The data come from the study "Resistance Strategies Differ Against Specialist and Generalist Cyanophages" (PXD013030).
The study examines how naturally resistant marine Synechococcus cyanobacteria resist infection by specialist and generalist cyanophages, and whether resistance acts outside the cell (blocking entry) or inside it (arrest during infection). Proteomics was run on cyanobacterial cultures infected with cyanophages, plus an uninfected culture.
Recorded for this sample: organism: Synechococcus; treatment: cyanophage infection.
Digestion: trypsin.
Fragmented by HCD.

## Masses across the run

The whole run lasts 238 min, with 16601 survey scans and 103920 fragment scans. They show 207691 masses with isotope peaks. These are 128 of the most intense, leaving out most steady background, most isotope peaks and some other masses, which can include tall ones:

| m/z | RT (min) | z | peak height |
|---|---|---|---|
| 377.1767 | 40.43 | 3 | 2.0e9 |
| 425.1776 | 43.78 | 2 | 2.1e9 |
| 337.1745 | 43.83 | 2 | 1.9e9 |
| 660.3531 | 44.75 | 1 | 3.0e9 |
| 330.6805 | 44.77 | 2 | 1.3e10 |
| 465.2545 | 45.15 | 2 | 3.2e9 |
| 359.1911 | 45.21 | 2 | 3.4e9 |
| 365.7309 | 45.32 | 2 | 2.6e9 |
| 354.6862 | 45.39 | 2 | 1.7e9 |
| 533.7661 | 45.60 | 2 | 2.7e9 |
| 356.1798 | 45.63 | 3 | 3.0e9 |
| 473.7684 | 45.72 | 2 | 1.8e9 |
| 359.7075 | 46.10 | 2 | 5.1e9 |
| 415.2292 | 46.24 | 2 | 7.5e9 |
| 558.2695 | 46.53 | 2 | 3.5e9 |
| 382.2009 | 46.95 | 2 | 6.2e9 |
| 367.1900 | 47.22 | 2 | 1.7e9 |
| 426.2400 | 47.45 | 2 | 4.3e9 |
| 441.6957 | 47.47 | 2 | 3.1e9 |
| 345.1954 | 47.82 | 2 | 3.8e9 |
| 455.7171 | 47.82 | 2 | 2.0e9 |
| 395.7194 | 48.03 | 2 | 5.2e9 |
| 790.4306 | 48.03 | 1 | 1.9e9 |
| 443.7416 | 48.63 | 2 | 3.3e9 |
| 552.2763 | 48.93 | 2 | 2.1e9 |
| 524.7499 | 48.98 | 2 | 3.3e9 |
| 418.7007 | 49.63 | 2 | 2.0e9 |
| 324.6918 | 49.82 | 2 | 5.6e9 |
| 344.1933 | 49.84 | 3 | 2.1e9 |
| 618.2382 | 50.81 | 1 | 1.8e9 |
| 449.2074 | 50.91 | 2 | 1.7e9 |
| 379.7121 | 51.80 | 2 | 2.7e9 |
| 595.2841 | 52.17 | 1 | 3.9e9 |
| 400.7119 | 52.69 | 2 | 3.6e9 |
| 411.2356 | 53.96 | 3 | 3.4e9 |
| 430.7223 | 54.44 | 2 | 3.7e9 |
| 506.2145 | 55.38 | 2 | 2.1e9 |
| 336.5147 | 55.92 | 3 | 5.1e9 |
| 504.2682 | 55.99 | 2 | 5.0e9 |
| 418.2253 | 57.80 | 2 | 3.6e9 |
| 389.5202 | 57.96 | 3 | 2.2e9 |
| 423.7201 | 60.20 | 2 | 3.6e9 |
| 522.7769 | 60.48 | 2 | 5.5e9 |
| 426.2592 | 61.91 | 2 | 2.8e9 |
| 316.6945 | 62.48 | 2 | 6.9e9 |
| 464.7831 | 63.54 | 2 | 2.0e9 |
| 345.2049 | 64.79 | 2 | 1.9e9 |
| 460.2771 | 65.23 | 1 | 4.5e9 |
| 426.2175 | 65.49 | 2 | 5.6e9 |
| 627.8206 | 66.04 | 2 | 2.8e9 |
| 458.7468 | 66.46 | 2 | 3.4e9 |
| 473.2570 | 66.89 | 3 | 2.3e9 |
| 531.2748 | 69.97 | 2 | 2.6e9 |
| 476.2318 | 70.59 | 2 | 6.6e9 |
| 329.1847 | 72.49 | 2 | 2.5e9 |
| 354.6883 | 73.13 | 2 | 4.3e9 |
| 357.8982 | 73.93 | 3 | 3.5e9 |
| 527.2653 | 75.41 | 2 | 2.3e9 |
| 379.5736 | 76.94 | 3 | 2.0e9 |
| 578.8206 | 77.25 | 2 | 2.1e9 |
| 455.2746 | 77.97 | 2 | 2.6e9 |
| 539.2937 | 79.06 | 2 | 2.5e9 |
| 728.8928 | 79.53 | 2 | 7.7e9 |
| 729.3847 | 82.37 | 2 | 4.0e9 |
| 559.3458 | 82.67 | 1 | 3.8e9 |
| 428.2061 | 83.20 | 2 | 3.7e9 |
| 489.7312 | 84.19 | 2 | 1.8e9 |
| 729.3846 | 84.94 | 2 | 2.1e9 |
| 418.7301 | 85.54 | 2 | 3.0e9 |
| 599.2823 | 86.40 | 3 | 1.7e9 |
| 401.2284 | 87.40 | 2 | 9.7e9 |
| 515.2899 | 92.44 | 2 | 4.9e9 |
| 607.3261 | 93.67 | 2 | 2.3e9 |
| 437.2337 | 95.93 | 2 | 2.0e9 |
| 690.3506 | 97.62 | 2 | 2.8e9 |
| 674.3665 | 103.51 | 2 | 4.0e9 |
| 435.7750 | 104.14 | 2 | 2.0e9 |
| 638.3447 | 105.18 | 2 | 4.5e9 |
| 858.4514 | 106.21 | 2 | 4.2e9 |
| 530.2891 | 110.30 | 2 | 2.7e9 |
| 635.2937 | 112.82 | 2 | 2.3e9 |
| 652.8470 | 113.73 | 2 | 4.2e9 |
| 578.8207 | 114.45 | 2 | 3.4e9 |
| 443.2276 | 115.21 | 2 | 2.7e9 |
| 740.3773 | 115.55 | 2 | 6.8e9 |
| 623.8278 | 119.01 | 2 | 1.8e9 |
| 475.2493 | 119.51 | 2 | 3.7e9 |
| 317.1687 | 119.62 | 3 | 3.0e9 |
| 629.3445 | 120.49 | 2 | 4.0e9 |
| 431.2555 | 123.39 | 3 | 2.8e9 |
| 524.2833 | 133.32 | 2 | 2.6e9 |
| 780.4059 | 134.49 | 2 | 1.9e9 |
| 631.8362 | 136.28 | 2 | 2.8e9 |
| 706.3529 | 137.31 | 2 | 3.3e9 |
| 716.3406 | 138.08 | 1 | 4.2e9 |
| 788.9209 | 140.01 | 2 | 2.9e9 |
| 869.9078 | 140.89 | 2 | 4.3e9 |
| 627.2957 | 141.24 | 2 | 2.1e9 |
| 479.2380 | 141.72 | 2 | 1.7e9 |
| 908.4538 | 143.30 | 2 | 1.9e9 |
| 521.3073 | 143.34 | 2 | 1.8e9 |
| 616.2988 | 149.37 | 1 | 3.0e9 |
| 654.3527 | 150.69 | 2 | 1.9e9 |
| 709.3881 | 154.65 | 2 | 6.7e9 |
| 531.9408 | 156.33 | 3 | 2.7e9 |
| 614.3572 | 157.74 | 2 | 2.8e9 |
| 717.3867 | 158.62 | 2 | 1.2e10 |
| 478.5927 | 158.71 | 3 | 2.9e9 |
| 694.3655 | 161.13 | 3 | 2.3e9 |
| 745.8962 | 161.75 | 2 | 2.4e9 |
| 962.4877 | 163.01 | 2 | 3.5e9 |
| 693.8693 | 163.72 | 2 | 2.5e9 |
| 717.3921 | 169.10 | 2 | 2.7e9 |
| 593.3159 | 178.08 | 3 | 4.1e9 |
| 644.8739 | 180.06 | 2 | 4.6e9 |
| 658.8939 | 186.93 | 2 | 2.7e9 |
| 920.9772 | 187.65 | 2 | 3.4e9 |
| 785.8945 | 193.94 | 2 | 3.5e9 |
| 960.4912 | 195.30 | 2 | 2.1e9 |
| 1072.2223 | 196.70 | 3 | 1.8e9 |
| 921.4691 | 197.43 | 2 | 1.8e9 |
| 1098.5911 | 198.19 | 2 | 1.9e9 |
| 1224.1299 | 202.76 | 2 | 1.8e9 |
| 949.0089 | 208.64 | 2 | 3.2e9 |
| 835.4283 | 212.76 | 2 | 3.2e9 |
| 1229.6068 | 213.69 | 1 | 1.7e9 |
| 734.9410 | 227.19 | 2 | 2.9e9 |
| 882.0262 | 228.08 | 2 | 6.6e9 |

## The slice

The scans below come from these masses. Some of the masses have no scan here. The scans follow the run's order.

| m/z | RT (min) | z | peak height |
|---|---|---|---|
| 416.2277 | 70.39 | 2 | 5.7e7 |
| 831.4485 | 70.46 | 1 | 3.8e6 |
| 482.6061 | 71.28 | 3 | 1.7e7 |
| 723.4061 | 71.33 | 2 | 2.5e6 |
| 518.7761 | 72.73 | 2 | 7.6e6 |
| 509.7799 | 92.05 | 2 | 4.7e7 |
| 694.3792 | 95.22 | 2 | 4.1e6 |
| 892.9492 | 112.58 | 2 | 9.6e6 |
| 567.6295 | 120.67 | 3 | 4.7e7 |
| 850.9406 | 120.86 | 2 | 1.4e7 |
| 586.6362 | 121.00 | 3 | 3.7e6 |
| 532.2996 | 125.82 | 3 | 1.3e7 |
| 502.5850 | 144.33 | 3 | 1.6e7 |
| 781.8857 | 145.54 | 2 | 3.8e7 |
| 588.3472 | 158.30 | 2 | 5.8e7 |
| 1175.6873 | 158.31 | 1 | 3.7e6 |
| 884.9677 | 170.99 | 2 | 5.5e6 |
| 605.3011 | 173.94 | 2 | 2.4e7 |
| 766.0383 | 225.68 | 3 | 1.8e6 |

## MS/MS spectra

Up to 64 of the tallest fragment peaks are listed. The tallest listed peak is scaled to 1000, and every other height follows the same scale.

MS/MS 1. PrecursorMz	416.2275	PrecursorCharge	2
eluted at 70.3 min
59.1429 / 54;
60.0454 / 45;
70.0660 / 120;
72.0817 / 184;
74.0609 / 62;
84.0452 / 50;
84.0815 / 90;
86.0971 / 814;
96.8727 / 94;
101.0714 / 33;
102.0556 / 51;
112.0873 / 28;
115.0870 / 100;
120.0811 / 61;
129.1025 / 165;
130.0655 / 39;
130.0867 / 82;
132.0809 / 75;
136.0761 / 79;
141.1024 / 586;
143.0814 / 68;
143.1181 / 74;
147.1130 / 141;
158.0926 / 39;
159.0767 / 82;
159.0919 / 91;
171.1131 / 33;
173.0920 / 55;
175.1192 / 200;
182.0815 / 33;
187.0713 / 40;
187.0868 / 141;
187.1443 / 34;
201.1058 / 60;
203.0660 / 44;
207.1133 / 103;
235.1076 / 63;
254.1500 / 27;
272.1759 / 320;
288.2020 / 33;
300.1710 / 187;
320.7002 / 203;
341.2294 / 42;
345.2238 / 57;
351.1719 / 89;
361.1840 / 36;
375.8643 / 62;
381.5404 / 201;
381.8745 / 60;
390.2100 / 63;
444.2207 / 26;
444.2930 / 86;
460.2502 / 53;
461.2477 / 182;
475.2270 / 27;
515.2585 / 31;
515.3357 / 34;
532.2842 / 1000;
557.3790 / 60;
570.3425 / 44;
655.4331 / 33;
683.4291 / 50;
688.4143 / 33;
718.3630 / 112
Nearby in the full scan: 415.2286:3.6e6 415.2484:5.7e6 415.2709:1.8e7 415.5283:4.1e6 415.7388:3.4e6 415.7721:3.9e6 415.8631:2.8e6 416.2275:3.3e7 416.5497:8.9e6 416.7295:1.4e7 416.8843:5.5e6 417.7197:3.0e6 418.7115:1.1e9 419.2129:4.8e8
Peptide matches:
1) LWAASQR | firm, 99%
Peaks accounted for: y5 532.28, immonium L/I 86.10, a2 272.18, y1 175.12, b2 300.17, y4 461.25, y6 718.36, internal-AA-CO 115.09, immonium W 159.09, y6-NH3++ 351.17, internal-AS 159.08, internal-AA 143.08, y3 390.21, immonium Q-NH3 84.05, immonium S 60.05, y1-NH3 158.09, immonium Q 101.07, y5-NH3 515.26, immonium R-NH3 112.09, y4-NH3 444.22

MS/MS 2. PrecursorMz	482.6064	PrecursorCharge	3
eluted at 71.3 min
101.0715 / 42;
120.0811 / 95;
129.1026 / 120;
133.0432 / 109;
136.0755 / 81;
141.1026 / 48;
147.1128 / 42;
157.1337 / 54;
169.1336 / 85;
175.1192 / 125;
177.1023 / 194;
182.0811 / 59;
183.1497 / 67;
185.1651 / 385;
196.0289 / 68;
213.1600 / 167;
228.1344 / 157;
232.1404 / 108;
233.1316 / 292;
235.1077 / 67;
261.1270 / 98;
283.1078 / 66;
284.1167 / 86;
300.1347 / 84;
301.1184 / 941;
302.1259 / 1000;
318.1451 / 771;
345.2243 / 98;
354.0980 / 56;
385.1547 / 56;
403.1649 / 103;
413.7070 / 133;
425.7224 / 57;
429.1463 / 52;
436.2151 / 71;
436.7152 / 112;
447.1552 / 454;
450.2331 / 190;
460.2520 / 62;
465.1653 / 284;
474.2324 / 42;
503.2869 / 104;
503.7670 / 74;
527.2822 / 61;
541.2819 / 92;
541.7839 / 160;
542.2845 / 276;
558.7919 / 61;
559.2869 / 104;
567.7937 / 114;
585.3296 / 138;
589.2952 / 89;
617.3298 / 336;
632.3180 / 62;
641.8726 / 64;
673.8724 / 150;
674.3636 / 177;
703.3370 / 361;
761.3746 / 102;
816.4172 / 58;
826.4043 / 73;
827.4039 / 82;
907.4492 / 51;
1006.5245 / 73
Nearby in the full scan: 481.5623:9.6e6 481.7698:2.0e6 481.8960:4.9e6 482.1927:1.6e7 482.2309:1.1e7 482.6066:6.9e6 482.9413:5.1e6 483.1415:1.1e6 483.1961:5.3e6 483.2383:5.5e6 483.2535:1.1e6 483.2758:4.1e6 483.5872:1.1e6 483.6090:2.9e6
Peptide matches:
1) VLVQVM(+15.99)KEPTGTK | firm, 99%
Peaks accounted for: a2 185.17, y11++ 617.33, b2 213.16, y12++ 673.87, y11-CH4SO++ 585.33, y1-H2O 129.10, y10++ 567.79, y10-NH3++ 559.29, y5 503.29, y9++ 503.77, y9 1006.52, y12-CH4SO++ 641.87, y6 632.32, y10-H2O++ 558.79, y8 907.45, immonium Q 101.07, y1 147.11

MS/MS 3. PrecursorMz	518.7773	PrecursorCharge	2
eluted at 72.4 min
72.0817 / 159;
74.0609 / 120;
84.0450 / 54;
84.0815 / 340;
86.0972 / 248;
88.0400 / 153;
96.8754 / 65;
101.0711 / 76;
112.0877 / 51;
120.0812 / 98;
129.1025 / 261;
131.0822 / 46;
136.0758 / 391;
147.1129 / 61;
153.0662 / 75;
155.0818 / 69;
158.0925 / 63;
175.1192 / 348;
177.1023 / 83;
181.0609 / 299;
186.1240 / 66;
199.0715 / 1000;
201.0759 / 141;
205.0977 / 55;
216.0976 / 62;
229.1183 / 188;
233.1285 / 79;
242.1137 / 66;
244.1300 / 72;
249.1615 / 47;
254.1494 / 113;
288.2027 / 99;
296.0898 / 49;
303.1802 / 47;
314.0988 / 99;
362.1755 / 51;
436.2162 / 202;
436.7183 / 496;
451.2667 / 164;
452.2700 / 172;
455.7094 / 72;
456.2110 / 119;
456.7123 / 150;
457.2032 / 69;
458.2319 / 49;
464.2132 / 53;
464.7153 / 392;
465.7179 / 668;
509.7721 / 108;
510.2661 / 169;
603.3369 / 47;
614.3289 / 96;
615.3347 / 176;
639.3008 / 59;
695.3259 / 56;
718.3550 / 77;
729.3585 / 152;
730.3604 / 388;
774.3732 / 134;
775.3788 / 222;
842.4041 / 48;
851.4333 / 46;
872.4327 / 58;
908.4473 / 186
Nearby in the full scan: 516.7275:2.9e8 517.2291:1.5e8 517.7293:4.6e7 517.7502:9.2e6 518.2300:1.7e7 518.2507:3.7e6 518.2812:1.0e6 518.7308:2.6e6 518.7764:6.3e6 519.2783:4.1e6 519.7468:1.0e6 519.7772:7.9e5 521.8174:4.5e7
Peptide matches:
1) KGTEEFGIR | good, 90%
Peaks accounted for: y1 175.12, immonium K-NH3 84.08, immonium L/I 86.10, y8 908.45, prec-NH3++ 510.27, immonium T 74.06, prec-H2O++ 509.77, y2 288.20, immonium F 120.08, b2 186.12, y1-NH3 158.09, immonium E-H2O 84.05, immonium R-NH3 112.09, y7 851.43

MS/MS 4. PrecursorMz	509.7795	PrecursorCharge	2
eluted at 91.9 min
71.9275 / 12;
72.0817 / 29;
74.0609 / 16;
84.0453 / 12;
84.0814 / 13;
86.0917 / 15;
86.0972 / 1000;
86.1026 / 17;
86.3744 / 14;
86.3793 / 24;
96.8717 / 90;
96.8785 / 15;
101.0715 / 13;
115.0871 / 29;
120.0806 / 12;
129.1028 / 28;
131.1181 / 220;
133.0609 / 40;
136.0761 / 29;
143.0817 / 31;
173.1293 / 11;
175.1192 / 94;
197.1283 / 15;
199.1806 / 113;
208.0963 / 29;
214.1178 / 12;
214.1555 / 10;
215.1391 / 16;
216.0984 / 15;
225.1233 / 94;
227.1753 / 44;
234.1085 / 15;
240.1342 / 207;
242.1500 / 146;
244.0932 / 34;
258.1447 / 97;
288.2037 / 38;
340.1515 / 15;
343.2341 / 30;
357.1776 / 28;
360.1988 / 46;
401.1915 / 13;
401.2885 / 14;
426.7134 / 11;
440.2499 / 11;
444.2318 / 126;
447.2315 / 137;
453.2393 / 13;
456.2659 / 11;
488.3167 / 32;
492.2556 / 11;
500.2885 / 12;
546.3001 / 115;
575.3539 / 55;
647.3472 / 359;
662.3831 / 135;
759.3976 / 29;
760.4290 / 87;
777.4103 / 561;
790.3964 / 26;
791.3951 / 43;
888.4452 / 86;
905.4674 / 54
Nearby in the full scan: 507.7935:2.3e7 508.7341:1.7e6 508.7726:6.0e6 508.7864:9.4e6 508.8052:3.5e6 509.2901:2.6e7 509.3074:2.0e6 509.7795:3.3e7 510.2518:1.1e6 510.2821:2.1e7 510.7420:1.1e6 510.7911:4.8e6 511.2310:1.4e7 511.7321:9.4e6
Peptide matches:
1) LQDSSSLLR | firm, 99%
Peaks accounted for: immonium L/I 86.10, y7 777.41, b2 242.15, y6 662.38, y8-H2O++ 444.23, internal-LL-CO 199.18, b2-NH3 225.12, y1 175.12, y8-NH3 888.45, y5 575.35, y8 905.47, internal-LL 227.18, y2 288.20, internal-QD 244.09, y4 488.32, y7-H2O 759.40, b3 357.18, internal-QD-CO 216.10, b3-NH3 340.15, y3 401.29, immonium Q 101.07, y8++ 453.24, immonium Q-NH3 84.05, a2 214.16
Probably mixed in: GSLITVSGGAR, charge 2, m/z 509.29; its peaks: b3 258.14, y4 360.20, y5 447.23, y6 546.30, y7 647.35, y8 760.43

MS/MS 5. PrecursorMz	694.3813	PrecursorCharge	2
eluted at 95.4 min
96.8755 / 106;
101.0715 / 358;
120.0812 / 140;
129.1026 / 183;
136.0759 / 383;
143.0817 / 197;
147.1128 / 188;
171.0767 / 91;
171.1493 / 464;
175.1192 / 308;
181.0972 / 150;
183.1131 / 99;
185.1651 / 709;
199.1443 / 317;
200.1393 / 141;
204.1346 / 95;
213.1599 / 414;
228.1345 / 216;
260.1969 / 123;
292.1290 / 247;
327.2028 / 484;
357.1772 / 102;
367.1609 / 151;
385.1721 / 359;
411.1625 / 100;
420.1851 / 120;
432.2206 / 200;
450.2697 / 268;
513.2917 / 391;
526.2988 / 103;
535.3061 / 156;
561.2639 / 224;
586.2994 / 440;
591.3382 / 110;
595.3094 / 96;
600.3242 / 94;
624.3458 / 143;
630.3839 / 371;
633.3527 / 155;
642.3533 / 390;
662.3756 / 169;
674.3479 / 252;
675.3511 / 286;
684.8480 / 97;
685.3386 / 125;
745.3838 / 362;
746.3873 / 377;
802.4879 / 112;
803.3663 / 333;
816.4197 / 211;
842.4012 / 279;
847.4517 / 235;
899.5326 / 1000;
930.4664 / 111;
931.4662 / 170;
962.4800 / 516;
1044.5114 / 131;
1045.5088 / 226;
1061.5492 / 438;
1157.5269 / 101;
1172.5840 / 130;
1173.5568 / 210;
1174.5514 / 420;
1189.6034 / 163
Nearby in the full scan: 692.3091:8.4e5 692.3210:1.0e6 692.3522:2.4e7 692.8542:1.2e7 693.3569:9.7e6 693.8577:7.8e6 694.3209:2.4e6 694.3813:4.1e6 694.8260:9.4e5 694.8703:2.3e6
Peptide matches:
1) VVQVDGQATTELK | good, 90%
Peaks accounted for: y9 962.48, b3 327.20, a2 171.15, y11-H2O++ 586.30, y10 1061.55, immonium Q 101.07, b2 199.14, y8 847.45, y1 147.11, y1-H2O 129.10, y6 662.38, y11 1189.60, y11-NH3 1172.58, y2 260.20, y5 591.34, y11++ 595.31
Probably mixed in: LVENNAALEAADR, charge 2, m/z 693.36; its peaks: y1 175.12, b2 213.16, y4 432.22, y5 561.26, y6 674.35, y7 745.38, y8 816.42, y9 930.47, y10 1044.51, y11 1173.56

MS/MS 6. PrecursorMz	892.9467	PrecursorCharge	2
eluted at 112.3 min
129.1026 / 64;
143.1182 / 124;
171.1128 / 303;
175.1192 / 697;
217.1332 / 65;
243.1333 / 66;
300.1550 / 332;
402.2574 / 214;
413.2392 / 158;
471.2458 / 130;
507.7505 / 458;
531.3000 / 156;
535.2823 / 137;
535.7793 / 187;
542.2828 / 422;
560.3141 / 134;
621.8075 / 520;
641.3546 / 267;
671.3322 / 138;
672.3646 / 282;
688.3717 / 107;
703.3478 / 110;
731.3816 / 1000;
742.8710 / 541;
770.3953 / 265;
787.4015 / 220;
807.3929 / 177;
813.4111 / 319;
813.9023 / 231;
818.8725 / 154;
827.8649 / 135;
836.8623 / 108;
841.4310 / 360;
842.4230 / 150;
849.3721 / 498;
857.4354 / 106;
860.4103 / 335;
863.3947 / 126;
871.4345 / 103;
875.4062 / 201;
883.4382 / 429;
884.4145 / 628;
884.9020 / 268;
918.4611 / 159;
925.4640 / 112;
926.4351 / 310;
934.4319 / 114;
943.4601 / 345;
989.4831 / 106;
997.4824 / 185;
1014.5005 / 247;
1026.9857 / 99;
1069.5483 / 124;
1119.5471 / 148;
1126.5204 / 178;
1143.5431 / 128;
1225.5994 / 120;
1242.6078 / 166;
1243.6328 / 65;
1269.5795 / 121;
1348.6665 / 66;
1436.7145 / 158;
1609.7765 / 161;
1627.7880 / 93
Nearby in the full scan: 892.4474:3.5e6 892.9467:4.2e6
Peptide matches: no reliable match

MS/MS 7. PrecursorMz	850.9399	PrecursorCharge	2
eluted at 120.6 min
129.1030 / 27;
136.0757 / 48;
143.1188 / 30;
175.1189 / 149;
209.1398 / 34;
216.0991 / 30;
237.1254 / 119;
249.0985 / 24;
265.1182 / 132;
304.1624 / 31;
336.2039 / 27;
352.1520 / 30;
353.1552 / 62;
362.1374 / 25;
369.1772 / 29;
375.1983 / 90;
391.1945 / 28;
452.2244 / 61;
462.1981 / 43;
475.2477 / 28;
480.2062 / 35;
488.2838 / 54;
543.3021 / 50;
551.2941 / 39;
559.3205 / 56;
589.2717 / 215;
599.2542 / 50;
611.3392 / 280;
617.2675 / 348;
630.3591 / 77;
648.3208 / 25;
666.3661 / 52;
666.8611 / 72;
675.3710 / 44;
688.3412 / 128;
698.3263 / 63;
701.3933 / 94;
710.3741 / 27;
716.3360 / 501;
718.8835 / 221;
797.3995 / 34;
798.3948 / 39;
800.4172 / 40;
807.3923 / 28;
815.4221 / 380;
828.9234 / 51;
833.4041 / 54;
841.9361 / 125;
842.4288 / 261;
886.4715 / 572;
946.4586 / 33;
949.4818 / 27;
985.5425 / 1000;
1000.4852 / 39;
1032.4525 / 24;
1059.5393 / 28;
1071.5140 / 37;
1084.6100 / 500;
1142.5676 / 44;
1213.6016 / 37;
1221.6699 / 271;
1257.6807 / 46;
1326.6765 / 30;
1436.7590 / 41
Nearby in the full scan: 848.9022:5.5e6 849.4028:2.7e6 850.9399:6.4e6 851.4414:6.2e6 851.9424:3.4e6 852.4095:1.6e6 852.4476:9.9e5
Peptide matches:
1) TYSQHVVANAAALAER | firm, 99%
Peaks accounted for: y10 985.54, y9 886.47, b6 716.34, y11 1084.61, b5 617.27, y12++ 611.34, y12 1221.67, prec-NH3++ 842.43, y14++ 718.88, a5 589.27, y1 175.12, b2 265.12, a6 688.34, prec-H2O++ 841.94, a2 237.13, y7 701.39, y3 375.20, y6 630.36, y13-NH3++ 666.86, b6-H2O 698.33, internal-SQH 353.16, internal-SQHV 452.22, y5 559.32, y4 488.28, y13-H2O++ 666.37, b5-H2O 599.25, immonium Y 136.08, y13++ 675.37, b11 1142.57, b4-H2O 462.20, y14 1436.76, y15++ 800.42, b9 1000.49, b10 1071.51, b12 1213.60, b4 480.21, b7-H2O 797.40, y2 304.16, internal-SQ 216.10, b3 352.15, b13 1326.68, y14-NH3++ 710.37, internal-HVV 336.20

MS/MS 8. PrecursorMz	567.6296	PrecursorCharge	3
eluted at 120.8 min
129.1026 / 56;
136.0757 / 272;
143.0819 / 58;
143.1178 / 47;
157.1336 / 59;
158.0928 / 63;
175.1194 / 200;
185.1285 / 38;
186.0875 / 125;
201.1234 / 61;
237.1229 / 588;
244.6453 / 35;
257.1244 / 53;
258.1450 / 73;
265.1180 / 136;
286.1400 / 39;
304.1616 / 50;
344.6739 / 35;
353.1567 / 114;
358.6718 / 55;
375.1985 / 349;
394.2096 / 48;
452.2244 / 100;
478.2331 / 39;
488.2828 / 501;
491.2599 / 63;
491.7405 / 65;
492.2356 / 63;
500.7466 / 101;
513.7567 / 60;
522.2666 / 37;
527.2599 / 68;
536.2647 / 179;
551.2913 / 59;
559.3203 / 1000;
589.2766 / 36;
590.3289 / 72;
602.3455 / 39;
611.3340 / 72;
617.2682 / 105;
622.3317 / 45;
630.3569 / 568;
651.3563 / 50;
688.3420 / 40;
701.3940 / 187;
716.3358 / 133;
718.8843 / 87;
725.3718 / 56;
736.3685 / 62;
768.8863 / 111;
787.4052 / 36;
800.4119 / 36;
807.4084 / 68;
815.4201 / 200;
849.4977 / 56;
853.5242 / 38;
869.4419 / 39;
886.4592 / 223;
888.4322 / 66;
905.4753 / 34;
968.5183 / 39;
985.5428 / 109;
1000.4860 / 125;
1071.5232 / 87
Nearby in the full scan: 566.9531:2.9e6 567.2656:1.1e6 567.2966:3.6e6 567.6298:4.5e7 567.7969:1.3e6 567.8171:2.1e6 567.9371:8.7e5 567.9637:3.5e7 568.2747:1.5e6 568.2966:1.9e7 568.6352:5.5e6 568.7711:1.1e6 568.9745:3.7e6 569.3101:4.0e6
The same neutral mass as scan 7, in a different charge state and at about the same time. Recurring here: that scan's y4, y5, y6, y7, y10, y12++, y14++ and y15++.
Peptide matches:
1) TYSQHVVANAAALAER | firm, 99%
Peaks accounted for: y5 559.32, a2 237.12, y6 630.36, y4 488.28, y3 375.20, immonium Y 136.08, y1 175.12, y7 701.39, b10++ 536.26, b2 265.12, b6 716.34, internal-AN 186.09, b9 1000.49, internal-SQH 353.16, y10 985.54, b5 617.27, b9++ 500.75, internal-SQHV 452.22, b10 1071.52, y14++ 718.88, y12++ 611.33, b10-H2O++ 527.26, b9-H2O++ 491.74, b9-NH3++ 492.24, y1-NH3 158.09, internal-AL-CO 157.13, internal-AA 143.08, b6++ 358.67, internal-ANA 257.12, y2 304.16, a6 688.34, y10-NH3 968.52, y9-NH3 869.44, internal-AL 185.13, a5 589.28, y15++ 800.41, y4++ 244.65

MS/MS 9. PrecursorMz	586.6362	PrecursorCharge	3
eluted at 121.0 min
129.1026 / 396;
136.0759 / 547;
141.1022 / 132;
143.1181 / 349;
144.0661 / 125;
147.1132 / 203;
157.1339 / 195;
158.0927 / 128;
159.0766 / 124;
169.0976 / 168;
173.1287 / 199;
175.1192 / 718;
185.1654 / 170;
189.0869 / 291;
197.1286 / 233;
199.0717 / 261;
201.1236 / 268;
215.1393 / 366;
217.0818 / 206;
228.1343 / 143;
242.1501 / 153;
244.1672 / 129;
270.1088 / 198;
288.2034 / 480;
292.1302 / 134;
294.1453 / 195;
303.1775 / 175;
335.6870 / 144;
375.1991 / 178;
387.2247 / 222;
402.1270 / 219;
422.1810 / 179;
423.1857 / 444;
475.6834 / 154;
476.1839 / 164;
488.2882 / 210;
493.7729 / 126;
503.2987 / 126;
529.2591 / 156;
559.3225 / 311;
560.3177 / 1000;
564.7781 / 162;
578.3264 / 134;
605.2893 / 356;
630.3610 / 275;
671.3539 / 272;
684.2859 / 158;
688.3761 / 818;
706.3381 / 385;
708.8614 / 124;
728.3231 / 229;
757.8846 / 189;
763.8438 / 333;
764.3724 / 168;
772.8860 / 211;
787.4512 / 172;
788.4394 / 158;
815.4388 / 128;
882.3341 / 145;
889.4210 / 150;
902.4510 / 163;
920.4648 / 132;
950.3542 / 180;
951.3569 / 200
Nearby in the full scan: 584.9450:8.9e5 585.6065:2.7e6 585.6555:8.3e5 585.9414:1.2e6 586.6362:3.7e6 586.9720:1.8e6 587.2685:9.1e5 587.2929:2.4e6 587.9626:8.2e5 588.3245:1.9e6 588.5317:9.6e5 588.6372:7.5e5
Compared with scan 8, the neutral mass is about 57.02 Da heavier. Shared peaks include that scan's y1, y3, y4, y5 and y6. Moved by the same mass, divided by the ion's charge: scan 8's b9++ to 529.26, b10++ to 564.78.
Peptide matches:
1) (+57.02)-TYSQHVVANAAALAER | good, 90%
Peaks accounted for: y1 175.12, immonium Y 136.08, y5 559.32, y6 630.36, y4 488.29, a2 294.15, y3 375.20, b10++ 564.78, b9++ 529.26, y8 815.44, y1-NH3 158.09, b1 159.08

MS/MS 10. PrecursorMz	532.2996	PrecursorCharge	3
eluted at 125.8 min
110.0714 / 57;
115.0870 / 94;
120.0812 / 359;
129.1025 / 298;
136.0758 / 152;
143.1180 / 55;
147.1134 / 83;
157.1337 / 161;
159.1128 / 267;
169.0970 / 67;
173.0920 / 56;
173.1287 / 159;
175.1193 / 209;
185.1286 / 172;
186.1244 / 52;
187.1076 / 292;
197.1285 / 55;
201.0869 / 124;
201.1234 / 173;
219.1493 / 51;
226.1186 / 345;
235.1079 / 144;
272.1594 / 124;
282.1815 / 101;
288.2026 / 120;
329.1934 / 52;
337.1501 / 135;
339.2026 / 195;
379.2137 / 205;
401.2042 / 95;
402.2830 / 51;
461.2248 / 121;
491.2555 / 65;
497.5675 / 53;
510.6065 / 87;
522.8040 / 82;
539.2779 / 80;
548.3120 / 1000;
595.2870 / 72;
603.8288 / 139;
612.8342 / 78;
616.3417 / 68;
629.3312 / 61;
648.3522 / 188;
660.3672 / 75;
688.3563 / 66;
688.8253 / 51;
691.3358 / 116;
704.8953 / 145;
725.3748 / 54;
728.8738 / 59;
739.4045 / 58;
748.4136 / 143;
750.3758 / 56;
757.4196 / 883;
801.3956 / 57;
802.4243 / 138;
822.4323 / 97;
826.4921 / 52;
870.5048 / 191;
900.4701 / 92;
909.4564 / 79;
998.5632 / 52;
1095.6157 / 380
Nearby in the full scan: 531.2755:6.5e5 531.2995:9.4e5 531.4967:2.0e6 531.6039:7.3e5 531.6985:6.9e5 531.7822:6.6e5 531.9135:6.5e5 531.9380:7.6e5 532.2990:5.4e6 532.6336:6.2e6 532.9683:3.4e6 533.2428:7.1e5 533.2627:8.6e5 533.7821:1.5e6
Peptide matches:
1) VSLAEPQLPEEVRK | firm, 99%
Peaks accounted for: y9++ 548.31, y6 757.42, y9 1095.62, internal-PQ 226.12, y1-H2O 129.10, b2 187.11, a2 159.11, y6++ 379.21, internal-PQL 339.20, y7 870.50, y11++ 648.35, internal-SL 201.12, internal-LA 185.13, internal-LA-CO 157.13, internal-SL-CO 173.13, y12++ 704.90, y13++ 748.41, y10-H2O++ 603.83, internal-AE 201.09, internal-SLA 272.16, b3-H2O 282.18, internal-SLAE 401.20, y1 147.11, y10++ 612.83, y5 660.37, b2-H2O 169.10, y6-H2O 739.40, internal-AE-CO 173.09, y8 998.56, y3 402.28

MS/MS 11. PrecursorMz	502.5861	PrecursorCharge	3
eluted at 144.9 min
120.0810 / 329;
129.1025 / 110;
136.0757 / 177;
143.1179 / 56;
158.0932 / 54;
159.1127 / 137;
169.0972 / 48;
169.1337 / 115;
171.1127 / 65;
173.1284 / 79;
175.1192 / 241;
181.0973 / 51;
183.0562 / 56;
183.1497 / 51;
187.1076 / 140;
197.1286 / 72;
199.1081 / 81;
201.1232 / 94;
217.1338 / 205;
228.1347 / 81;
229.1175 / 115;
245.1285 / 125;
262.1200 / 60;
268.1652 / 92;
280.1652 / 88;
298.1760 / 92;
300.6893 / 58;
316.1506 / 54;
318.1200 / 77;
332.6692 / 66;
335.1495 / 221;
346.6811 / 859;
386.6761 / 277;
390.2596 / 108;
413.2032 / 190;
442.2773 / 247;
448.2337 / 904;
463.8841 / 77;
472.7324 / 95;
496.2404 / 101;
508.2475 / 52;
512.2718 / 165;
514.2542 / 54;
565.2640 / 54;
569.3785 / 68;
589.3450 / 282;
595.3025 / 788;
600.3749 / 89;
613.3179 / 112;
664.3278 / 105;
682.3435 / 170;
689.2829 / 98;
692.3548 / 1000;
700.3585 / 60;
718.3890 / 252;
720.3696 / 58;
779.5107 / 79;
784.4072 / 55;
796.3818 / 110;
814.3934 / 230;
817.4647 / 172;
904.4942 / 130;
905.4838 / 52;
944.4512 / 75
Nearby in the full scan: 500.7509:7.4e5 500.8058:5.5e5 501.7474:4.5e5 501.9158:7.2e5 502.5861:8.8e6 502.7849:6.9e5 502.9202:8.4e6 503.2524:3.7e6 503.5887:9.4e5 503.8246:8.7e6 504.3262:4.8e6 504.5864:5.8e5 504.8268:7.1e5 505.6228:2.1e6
Peptide matches:
1) VPTVDTSNPFIC(+57.02)R | firm, 98%
Peaks accounted for: y5 692.35, y3 448.23, y5++ 346.68, y4 595.30, immonium F 120.08, y1 175.12, b8 814.39, y2 335.15, internal-PF-CO 217.13, internal-PTVD 413.20, b7-H2O 682.34, b5 512.27, internal-PF 245.13, a2 169.13, b6 613.32, b8-H2O 796.38, internal-TV 201.12, b3 298.18, b3-H2O 280.17, internal-PT 199.11, internal-TV-CO 173.13, y2-NH3 318.12, b2 197.13, internal-PT-CO 171.11, y1-NH3 158.09, internal-TVD 316.15, internal-PTVDT 514.25, internal-PT-H2O 181.10

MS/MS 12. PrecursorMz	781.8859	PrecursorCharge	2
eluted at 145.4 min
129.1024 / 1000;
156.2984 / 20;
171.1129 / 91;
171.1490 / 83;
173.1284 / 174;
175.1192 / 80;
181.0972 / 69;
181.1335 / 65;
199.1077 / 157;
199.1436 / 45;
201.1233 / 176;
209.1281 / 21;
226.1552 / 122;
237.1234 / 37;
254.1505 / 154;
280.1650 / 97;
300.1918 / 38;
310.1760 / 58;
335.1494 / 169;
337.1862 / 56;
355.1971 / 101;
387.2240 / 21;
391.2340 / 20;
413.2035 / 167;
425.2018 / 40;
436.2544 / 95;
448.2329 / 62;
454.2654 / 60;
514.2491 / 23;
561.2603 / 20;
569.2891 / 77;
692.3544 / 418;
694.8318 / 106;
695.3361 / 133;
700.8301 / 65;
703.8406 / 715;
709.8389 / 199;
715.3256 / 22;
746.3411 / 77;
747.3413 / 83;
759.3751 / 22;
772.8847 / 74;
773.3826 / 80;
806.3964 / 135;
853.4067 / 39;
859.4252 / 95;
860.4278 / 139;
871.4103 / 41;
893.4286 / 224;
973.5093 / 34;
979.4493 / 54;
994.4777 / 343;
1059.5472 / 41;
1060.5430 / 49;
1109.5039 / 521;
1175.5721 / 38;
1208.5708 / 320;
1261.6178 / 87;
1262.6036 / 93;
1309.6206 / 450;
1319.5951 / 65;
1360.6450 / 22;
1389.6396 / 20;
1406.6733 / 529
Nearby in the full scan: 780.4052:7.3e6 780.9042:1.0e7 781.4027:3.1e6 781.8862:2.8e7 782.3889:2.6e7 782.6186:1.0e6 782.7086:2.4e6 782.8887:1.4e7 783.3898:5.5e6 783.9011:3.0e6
Relative to scan 11, this peptide measures about 57.02 Da heavier. Recurring here: scan 11's y1, y2, y3 and y5. Shifted by that mass: that scan's b2 to 254.15, b3 to 355.20, b5 to 569.29, b8 to 871.41.
Peptide matches:
1) (+57.02)-VPTVDTSNPFIC(+57.02)R | fair, 75%
Peaks accounted for: a1 129.10, y12++ 703.84, y12 1406.67, y9 1109.50, y11 1309.62, y5 692.35, y8 994.48, y10 1208.57, y7 893.43, internal-TV 201.12, internal-TV-CO 173.13, y2 335.15, internal-PTVD 413.20, internal-PT 199.11, b2 254.15, y6 806.40, y12-H2O++ iso1 695.34, a2 226.16, y12-H2O++ 694.83, b3 355.20, b4-H2O 436.25, internal-PT-CO 171.11, prec-H2O++ iso1 773.38, y1 175.12, b5 569.29, prec-H2O++ 772.88, internal-PT-H2O 181.10, y3 448.23, b4 454.27, b3-H2O 337.19, b8 871.41, b8-H2O 853.41, internal-PTVDT 514.25, y12-NH3 1389.64

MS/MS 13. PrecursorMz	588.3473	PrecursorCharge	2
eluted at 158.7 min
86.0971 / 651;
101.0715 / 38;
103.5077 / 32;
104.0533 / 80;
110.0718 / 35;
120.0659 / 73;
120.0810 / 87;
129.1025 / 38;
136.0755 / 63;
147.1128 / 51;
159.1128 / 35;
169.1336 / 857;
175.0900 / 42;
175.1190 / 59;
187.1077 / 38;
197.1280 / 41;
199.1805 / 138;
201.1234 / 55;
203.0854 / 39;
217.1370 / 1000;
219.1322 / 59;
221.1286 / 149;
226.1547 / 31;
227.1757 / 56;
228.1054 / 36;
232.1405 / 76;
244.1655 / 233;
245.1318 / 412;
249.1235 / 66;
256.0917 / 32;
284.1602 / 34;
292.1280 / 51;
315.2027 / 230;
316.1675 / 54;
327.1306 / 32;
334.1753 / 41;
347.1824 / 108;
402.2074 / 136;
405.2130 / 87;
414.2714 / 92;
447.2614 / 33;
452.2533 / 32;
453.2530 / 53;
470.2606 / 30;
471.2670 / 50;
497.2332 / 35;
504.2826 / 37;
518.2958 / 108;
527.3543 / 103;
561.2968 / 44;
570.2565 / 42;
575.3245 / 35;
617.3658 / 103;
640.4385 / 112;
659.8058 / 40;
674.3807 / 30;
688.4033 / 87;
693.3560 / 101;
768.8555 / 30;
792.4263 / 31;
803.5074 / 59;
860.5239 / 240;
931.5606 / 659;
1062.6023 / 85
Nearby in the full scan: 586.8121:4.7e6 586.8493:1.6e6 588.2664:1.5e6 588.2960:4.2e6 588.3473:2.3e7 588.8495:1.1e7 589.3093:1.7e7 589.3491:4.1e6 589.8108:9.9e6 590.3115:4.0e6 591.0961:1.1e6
Peptide matches:
1) LMAGYILVAPK | firm, 99%
Peaks accounted for: a2 217.14, y9 931.56, immonium L/I 86.10, b2 245.13, y8 860.52, y2 244.17, y3 315.20, internal-IL-CO 199.18, y6 640.44, y5 527.35, y4 414.27, internal-AGYI 405.21, y10 1062.60, immonium M 104.05, immonium Y 136.08, y7 803.51, internal-IL 227.18, b3 316.17, y1 147.11, internal-AGY 292.13, internal-MA-CO 175.09, internal-GYI 334.18, internal-MA 203.09, y1-H2O 129.10, internal-GYIL 447.26, y2-H2O 226.15

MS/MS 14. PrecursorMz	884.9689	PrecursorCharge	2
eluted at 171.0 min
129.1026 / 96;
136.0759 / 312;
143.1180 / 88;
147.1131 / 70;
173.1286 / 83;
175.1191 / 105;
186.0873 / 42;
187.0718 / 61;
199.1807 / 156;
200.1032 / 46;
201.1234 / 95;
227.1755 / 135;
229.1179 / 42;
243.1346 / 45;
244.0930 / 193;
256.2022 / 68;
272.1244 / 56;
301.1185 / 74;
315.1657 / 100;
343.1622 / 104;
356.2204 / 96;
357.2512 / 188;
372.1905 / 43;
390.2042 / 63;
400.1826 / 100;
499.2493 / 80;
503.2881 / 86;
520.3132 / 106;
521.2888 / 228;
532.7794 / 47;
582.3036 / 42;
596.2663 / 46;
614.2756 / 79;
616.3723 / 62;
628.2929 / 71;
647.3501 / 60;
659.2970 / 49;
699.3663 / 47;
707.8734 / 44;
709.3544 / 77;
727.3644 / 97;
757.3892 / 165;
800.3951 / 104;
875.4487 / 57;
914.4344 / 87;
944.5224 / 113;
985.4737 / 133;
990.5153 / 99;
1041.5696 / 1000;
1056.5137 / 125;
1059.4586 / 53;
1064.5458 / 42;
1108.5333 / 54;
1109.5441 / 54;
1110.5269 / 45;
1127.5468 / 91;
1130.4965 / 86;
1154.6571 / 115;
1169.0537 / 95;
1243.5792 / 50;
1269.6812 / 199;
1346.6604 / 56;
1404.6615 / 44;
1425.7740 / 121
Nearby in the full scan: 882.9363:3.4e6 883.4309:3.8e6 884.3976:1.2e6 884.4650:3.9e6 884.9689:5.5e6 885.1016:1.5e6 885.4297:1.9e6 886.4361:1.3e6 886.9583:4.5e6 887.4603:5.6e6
Peptide matches:
1) DAGVGVDLPPSLSGGLASR with an M+1 precursor | firm, 99%
Peaks accounted for: y11 1041.57, y11++ 521.29, y13 1269.68, b3 244.09, y15 1425.77, y12 1154.66, y10 944.52, y1 175.12, b4 343.16, b5 400.18, a4 315.17, b8 727.36, internal-SL 201.12, y5 503.29, internal-SL-CO 173.13, b6 499.25, b7 614.28, b8-H2O 709.35, b2 187.07, y7 647.35, internal-GVD 272.12, a8 699.37, b7-H2O 596.27, a5 372.19, internal-DL 229.12

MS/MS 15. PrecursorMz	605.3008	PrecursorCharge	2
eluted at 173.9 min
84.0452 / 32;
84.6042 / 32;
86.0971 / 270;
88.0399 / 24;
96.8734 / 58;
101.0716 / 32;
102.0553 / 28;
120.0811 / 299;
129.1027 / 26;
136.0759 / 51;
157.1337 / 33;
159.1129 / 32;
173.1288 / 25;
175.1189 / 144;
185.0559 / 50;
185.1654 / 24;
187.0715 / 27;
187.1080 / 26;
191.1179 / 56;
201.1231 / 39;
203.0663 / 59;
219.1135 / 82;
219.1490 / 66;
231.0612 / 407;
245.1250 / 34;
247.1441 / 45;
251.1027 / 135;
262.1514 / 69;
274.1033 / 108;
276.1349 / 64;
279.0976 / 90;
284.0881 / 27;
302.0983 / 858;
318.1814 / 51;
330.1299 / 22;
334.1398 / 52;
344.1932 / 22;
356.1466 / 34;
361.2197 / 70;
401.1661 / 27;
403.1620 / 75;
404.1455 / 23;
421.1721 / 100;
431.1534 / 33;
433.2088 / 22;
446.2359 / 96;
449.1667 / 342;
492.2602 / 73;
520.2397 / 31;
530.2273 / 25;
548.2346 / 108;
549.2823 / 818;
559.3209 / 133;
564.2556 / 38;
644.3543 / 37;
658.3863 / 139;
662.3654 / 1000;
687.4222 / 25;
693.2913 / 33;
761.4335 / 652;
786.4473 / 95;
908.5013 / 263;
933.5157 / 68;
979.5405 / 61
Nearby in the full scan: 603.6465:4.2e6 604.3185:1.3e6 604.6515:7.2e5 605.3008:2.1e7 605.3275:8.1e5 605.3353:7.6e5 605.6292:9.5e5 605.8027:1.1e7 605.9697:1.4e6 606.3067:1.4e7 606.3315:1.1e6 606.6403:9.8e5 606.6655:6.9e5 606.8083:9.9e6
Peptide matches:
1) DDAFVLGMVSR | firm, 99%
Peaks accounted for: y6 662.37, b3 302.10, y5 549.28, y7 761.43, b2 231.06, b4 449.17, immonium F 120.08, immonium L/I 86.10, y8 908.50, y1 175.12, a3 274.10, b5 548.23, a4 421.17, internal-AF 219.11, y4 492.26, y3 361.22, y2 262.15, internal-FV-CO 219.15, y9 979.54, a2 203.07, internal-AF-CO 191.12, internal-DAF 334.14, internal-AFV 318.18, internal-FV 247.14, y6-H2O 644.35, y2-NH3 245.13, b4-H2O 431.15, internal-VS-CO 159.11, a5 520.24, b3-H2O 284.09, internal-DA 187.07, internal-VS 187.11, b5-H2O 530.23, a1 88.04, internal-DAFV 433.21, y3-NH3 344.19

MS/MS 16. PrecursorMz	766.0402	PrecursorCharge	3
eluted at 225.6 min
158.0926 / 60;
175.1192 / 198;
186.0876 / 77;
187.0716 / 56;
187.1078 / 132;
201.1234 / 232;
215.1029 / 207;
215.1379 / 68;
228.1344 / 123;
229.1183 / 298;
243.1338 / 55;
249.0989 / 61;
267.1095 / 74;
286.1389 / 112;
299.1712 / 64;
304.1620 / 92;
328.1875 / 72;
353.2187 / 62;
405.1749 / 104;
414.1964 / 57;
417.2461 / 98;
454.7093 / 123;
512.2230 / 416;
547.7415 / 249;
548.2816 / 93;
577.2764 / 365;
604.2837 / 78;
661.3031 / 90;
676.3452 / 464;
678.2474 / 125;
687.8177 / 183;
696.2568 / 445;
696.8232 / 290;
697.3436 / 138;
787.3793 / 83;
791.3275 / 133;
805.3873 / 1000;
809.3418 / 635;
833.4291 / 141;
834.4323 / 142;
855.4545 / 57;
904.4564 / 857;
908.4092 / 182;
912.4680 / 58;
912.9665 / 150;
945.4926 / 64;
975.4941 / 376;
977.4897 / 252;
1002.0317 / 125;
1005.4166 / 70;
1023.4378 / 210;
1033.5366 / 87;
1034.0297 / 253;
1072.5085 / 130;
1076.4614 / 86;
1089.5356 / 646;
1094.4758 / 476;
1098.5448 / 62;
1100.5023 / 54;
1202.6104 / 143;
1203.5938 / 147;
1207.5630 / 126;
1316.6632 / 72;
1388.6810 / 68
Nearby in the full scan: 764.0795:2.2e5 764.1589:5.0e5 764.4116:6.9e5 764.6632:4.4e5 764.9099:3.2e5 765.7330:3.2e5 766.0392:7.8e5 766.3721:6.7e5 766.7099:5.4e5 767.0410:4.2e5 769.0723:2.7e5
Peptide matches:
1) EHGEDGAIVDALNAVEVC(+57.02)LER | good, 90%
Peaks accounted for: y6 805.39, y7 904.46, y9 1089.54, b8 809.34, b11 1094.48, y5 676.35, b7 696.26, b10++ 512.22, y8 975.49, y4 577.28, internal-VE 229.12, b14++ 696.82, b11++ 547.74, internal-VE-CO 201.12, b10 1023.44, internal-VD 215.10, y1 175.12, b14-H2O++ 687.82, b9 908.41, y10 1202.61, b8-H2O 791.33, internal-VD-CO 187.11, y9-NH3 1072.51, b12 1207.56, b7-H2O 678.25, b9++ 454.71, internal-LN 228.13, internal-VDA 286.14, b8++ 405.17, y3 417.25, y2 304.16, b13++ 661.30, b11-H2O 1076.46, y6-H2O 787.38, b12++ 604.28, internal-NA 186.09, b2 267.11, internal-IVD 328.19, internal-LE-CO 215.14, y12 1388.68, internal-ALN 299.17, b2-H2O 249.10, y1-NH3 158.09, internal-DALN 414.20, internal-GE 187.07, internal-LE 243.13

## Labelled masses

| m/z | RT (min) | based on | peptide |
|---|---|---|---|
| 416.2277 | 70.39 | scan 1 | LWAASQR |
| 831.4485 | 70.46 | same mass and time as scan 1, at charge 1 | LWAASQR |
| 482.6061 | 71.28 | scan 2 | VLVQVM(+15.99)KEPTGTK |
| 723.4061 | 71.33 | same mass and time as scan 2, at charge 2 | VLVQVM(+15.99)KEPTGTK |
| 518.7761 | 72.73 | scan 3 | KGTEEFGIR |
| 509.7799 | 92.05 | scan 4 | LQDSSSLLR |
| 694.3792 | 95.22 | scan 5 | VVQVDGQATTELK |
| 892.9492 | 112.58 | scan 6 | not assigned |
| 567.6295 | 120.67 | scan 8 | TYSQHVVANAAALAER |
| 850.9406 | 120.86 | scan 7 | TYSQHVVANAAALAER |
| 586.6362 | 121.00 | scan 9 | (+57.02)-TYSQHVVANAAALAER |
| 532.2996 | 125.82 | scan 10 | VSLAEPQLPEEVRK |
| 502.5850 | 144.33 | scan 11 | VPTVDTSNPFIC(+57.02)R |
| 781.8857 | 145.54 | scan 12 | (+57.02)-VPTVDTSNPFIC(+57.02)R (uncertain) |
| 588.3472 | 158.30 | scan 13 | LMAGYILVAPK |
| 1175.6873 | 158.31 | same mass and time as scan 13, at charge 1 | LMAGYILVAPK |
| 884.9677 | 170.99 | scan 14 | DAGVGVDLPPSLSGGLASR with an M+1 precursor |
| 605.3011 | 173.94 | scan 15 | DDAFVLGMVSR |
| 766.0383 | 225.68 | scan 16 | EHGEDGAIVDALNAVEVC(+57.02)LER |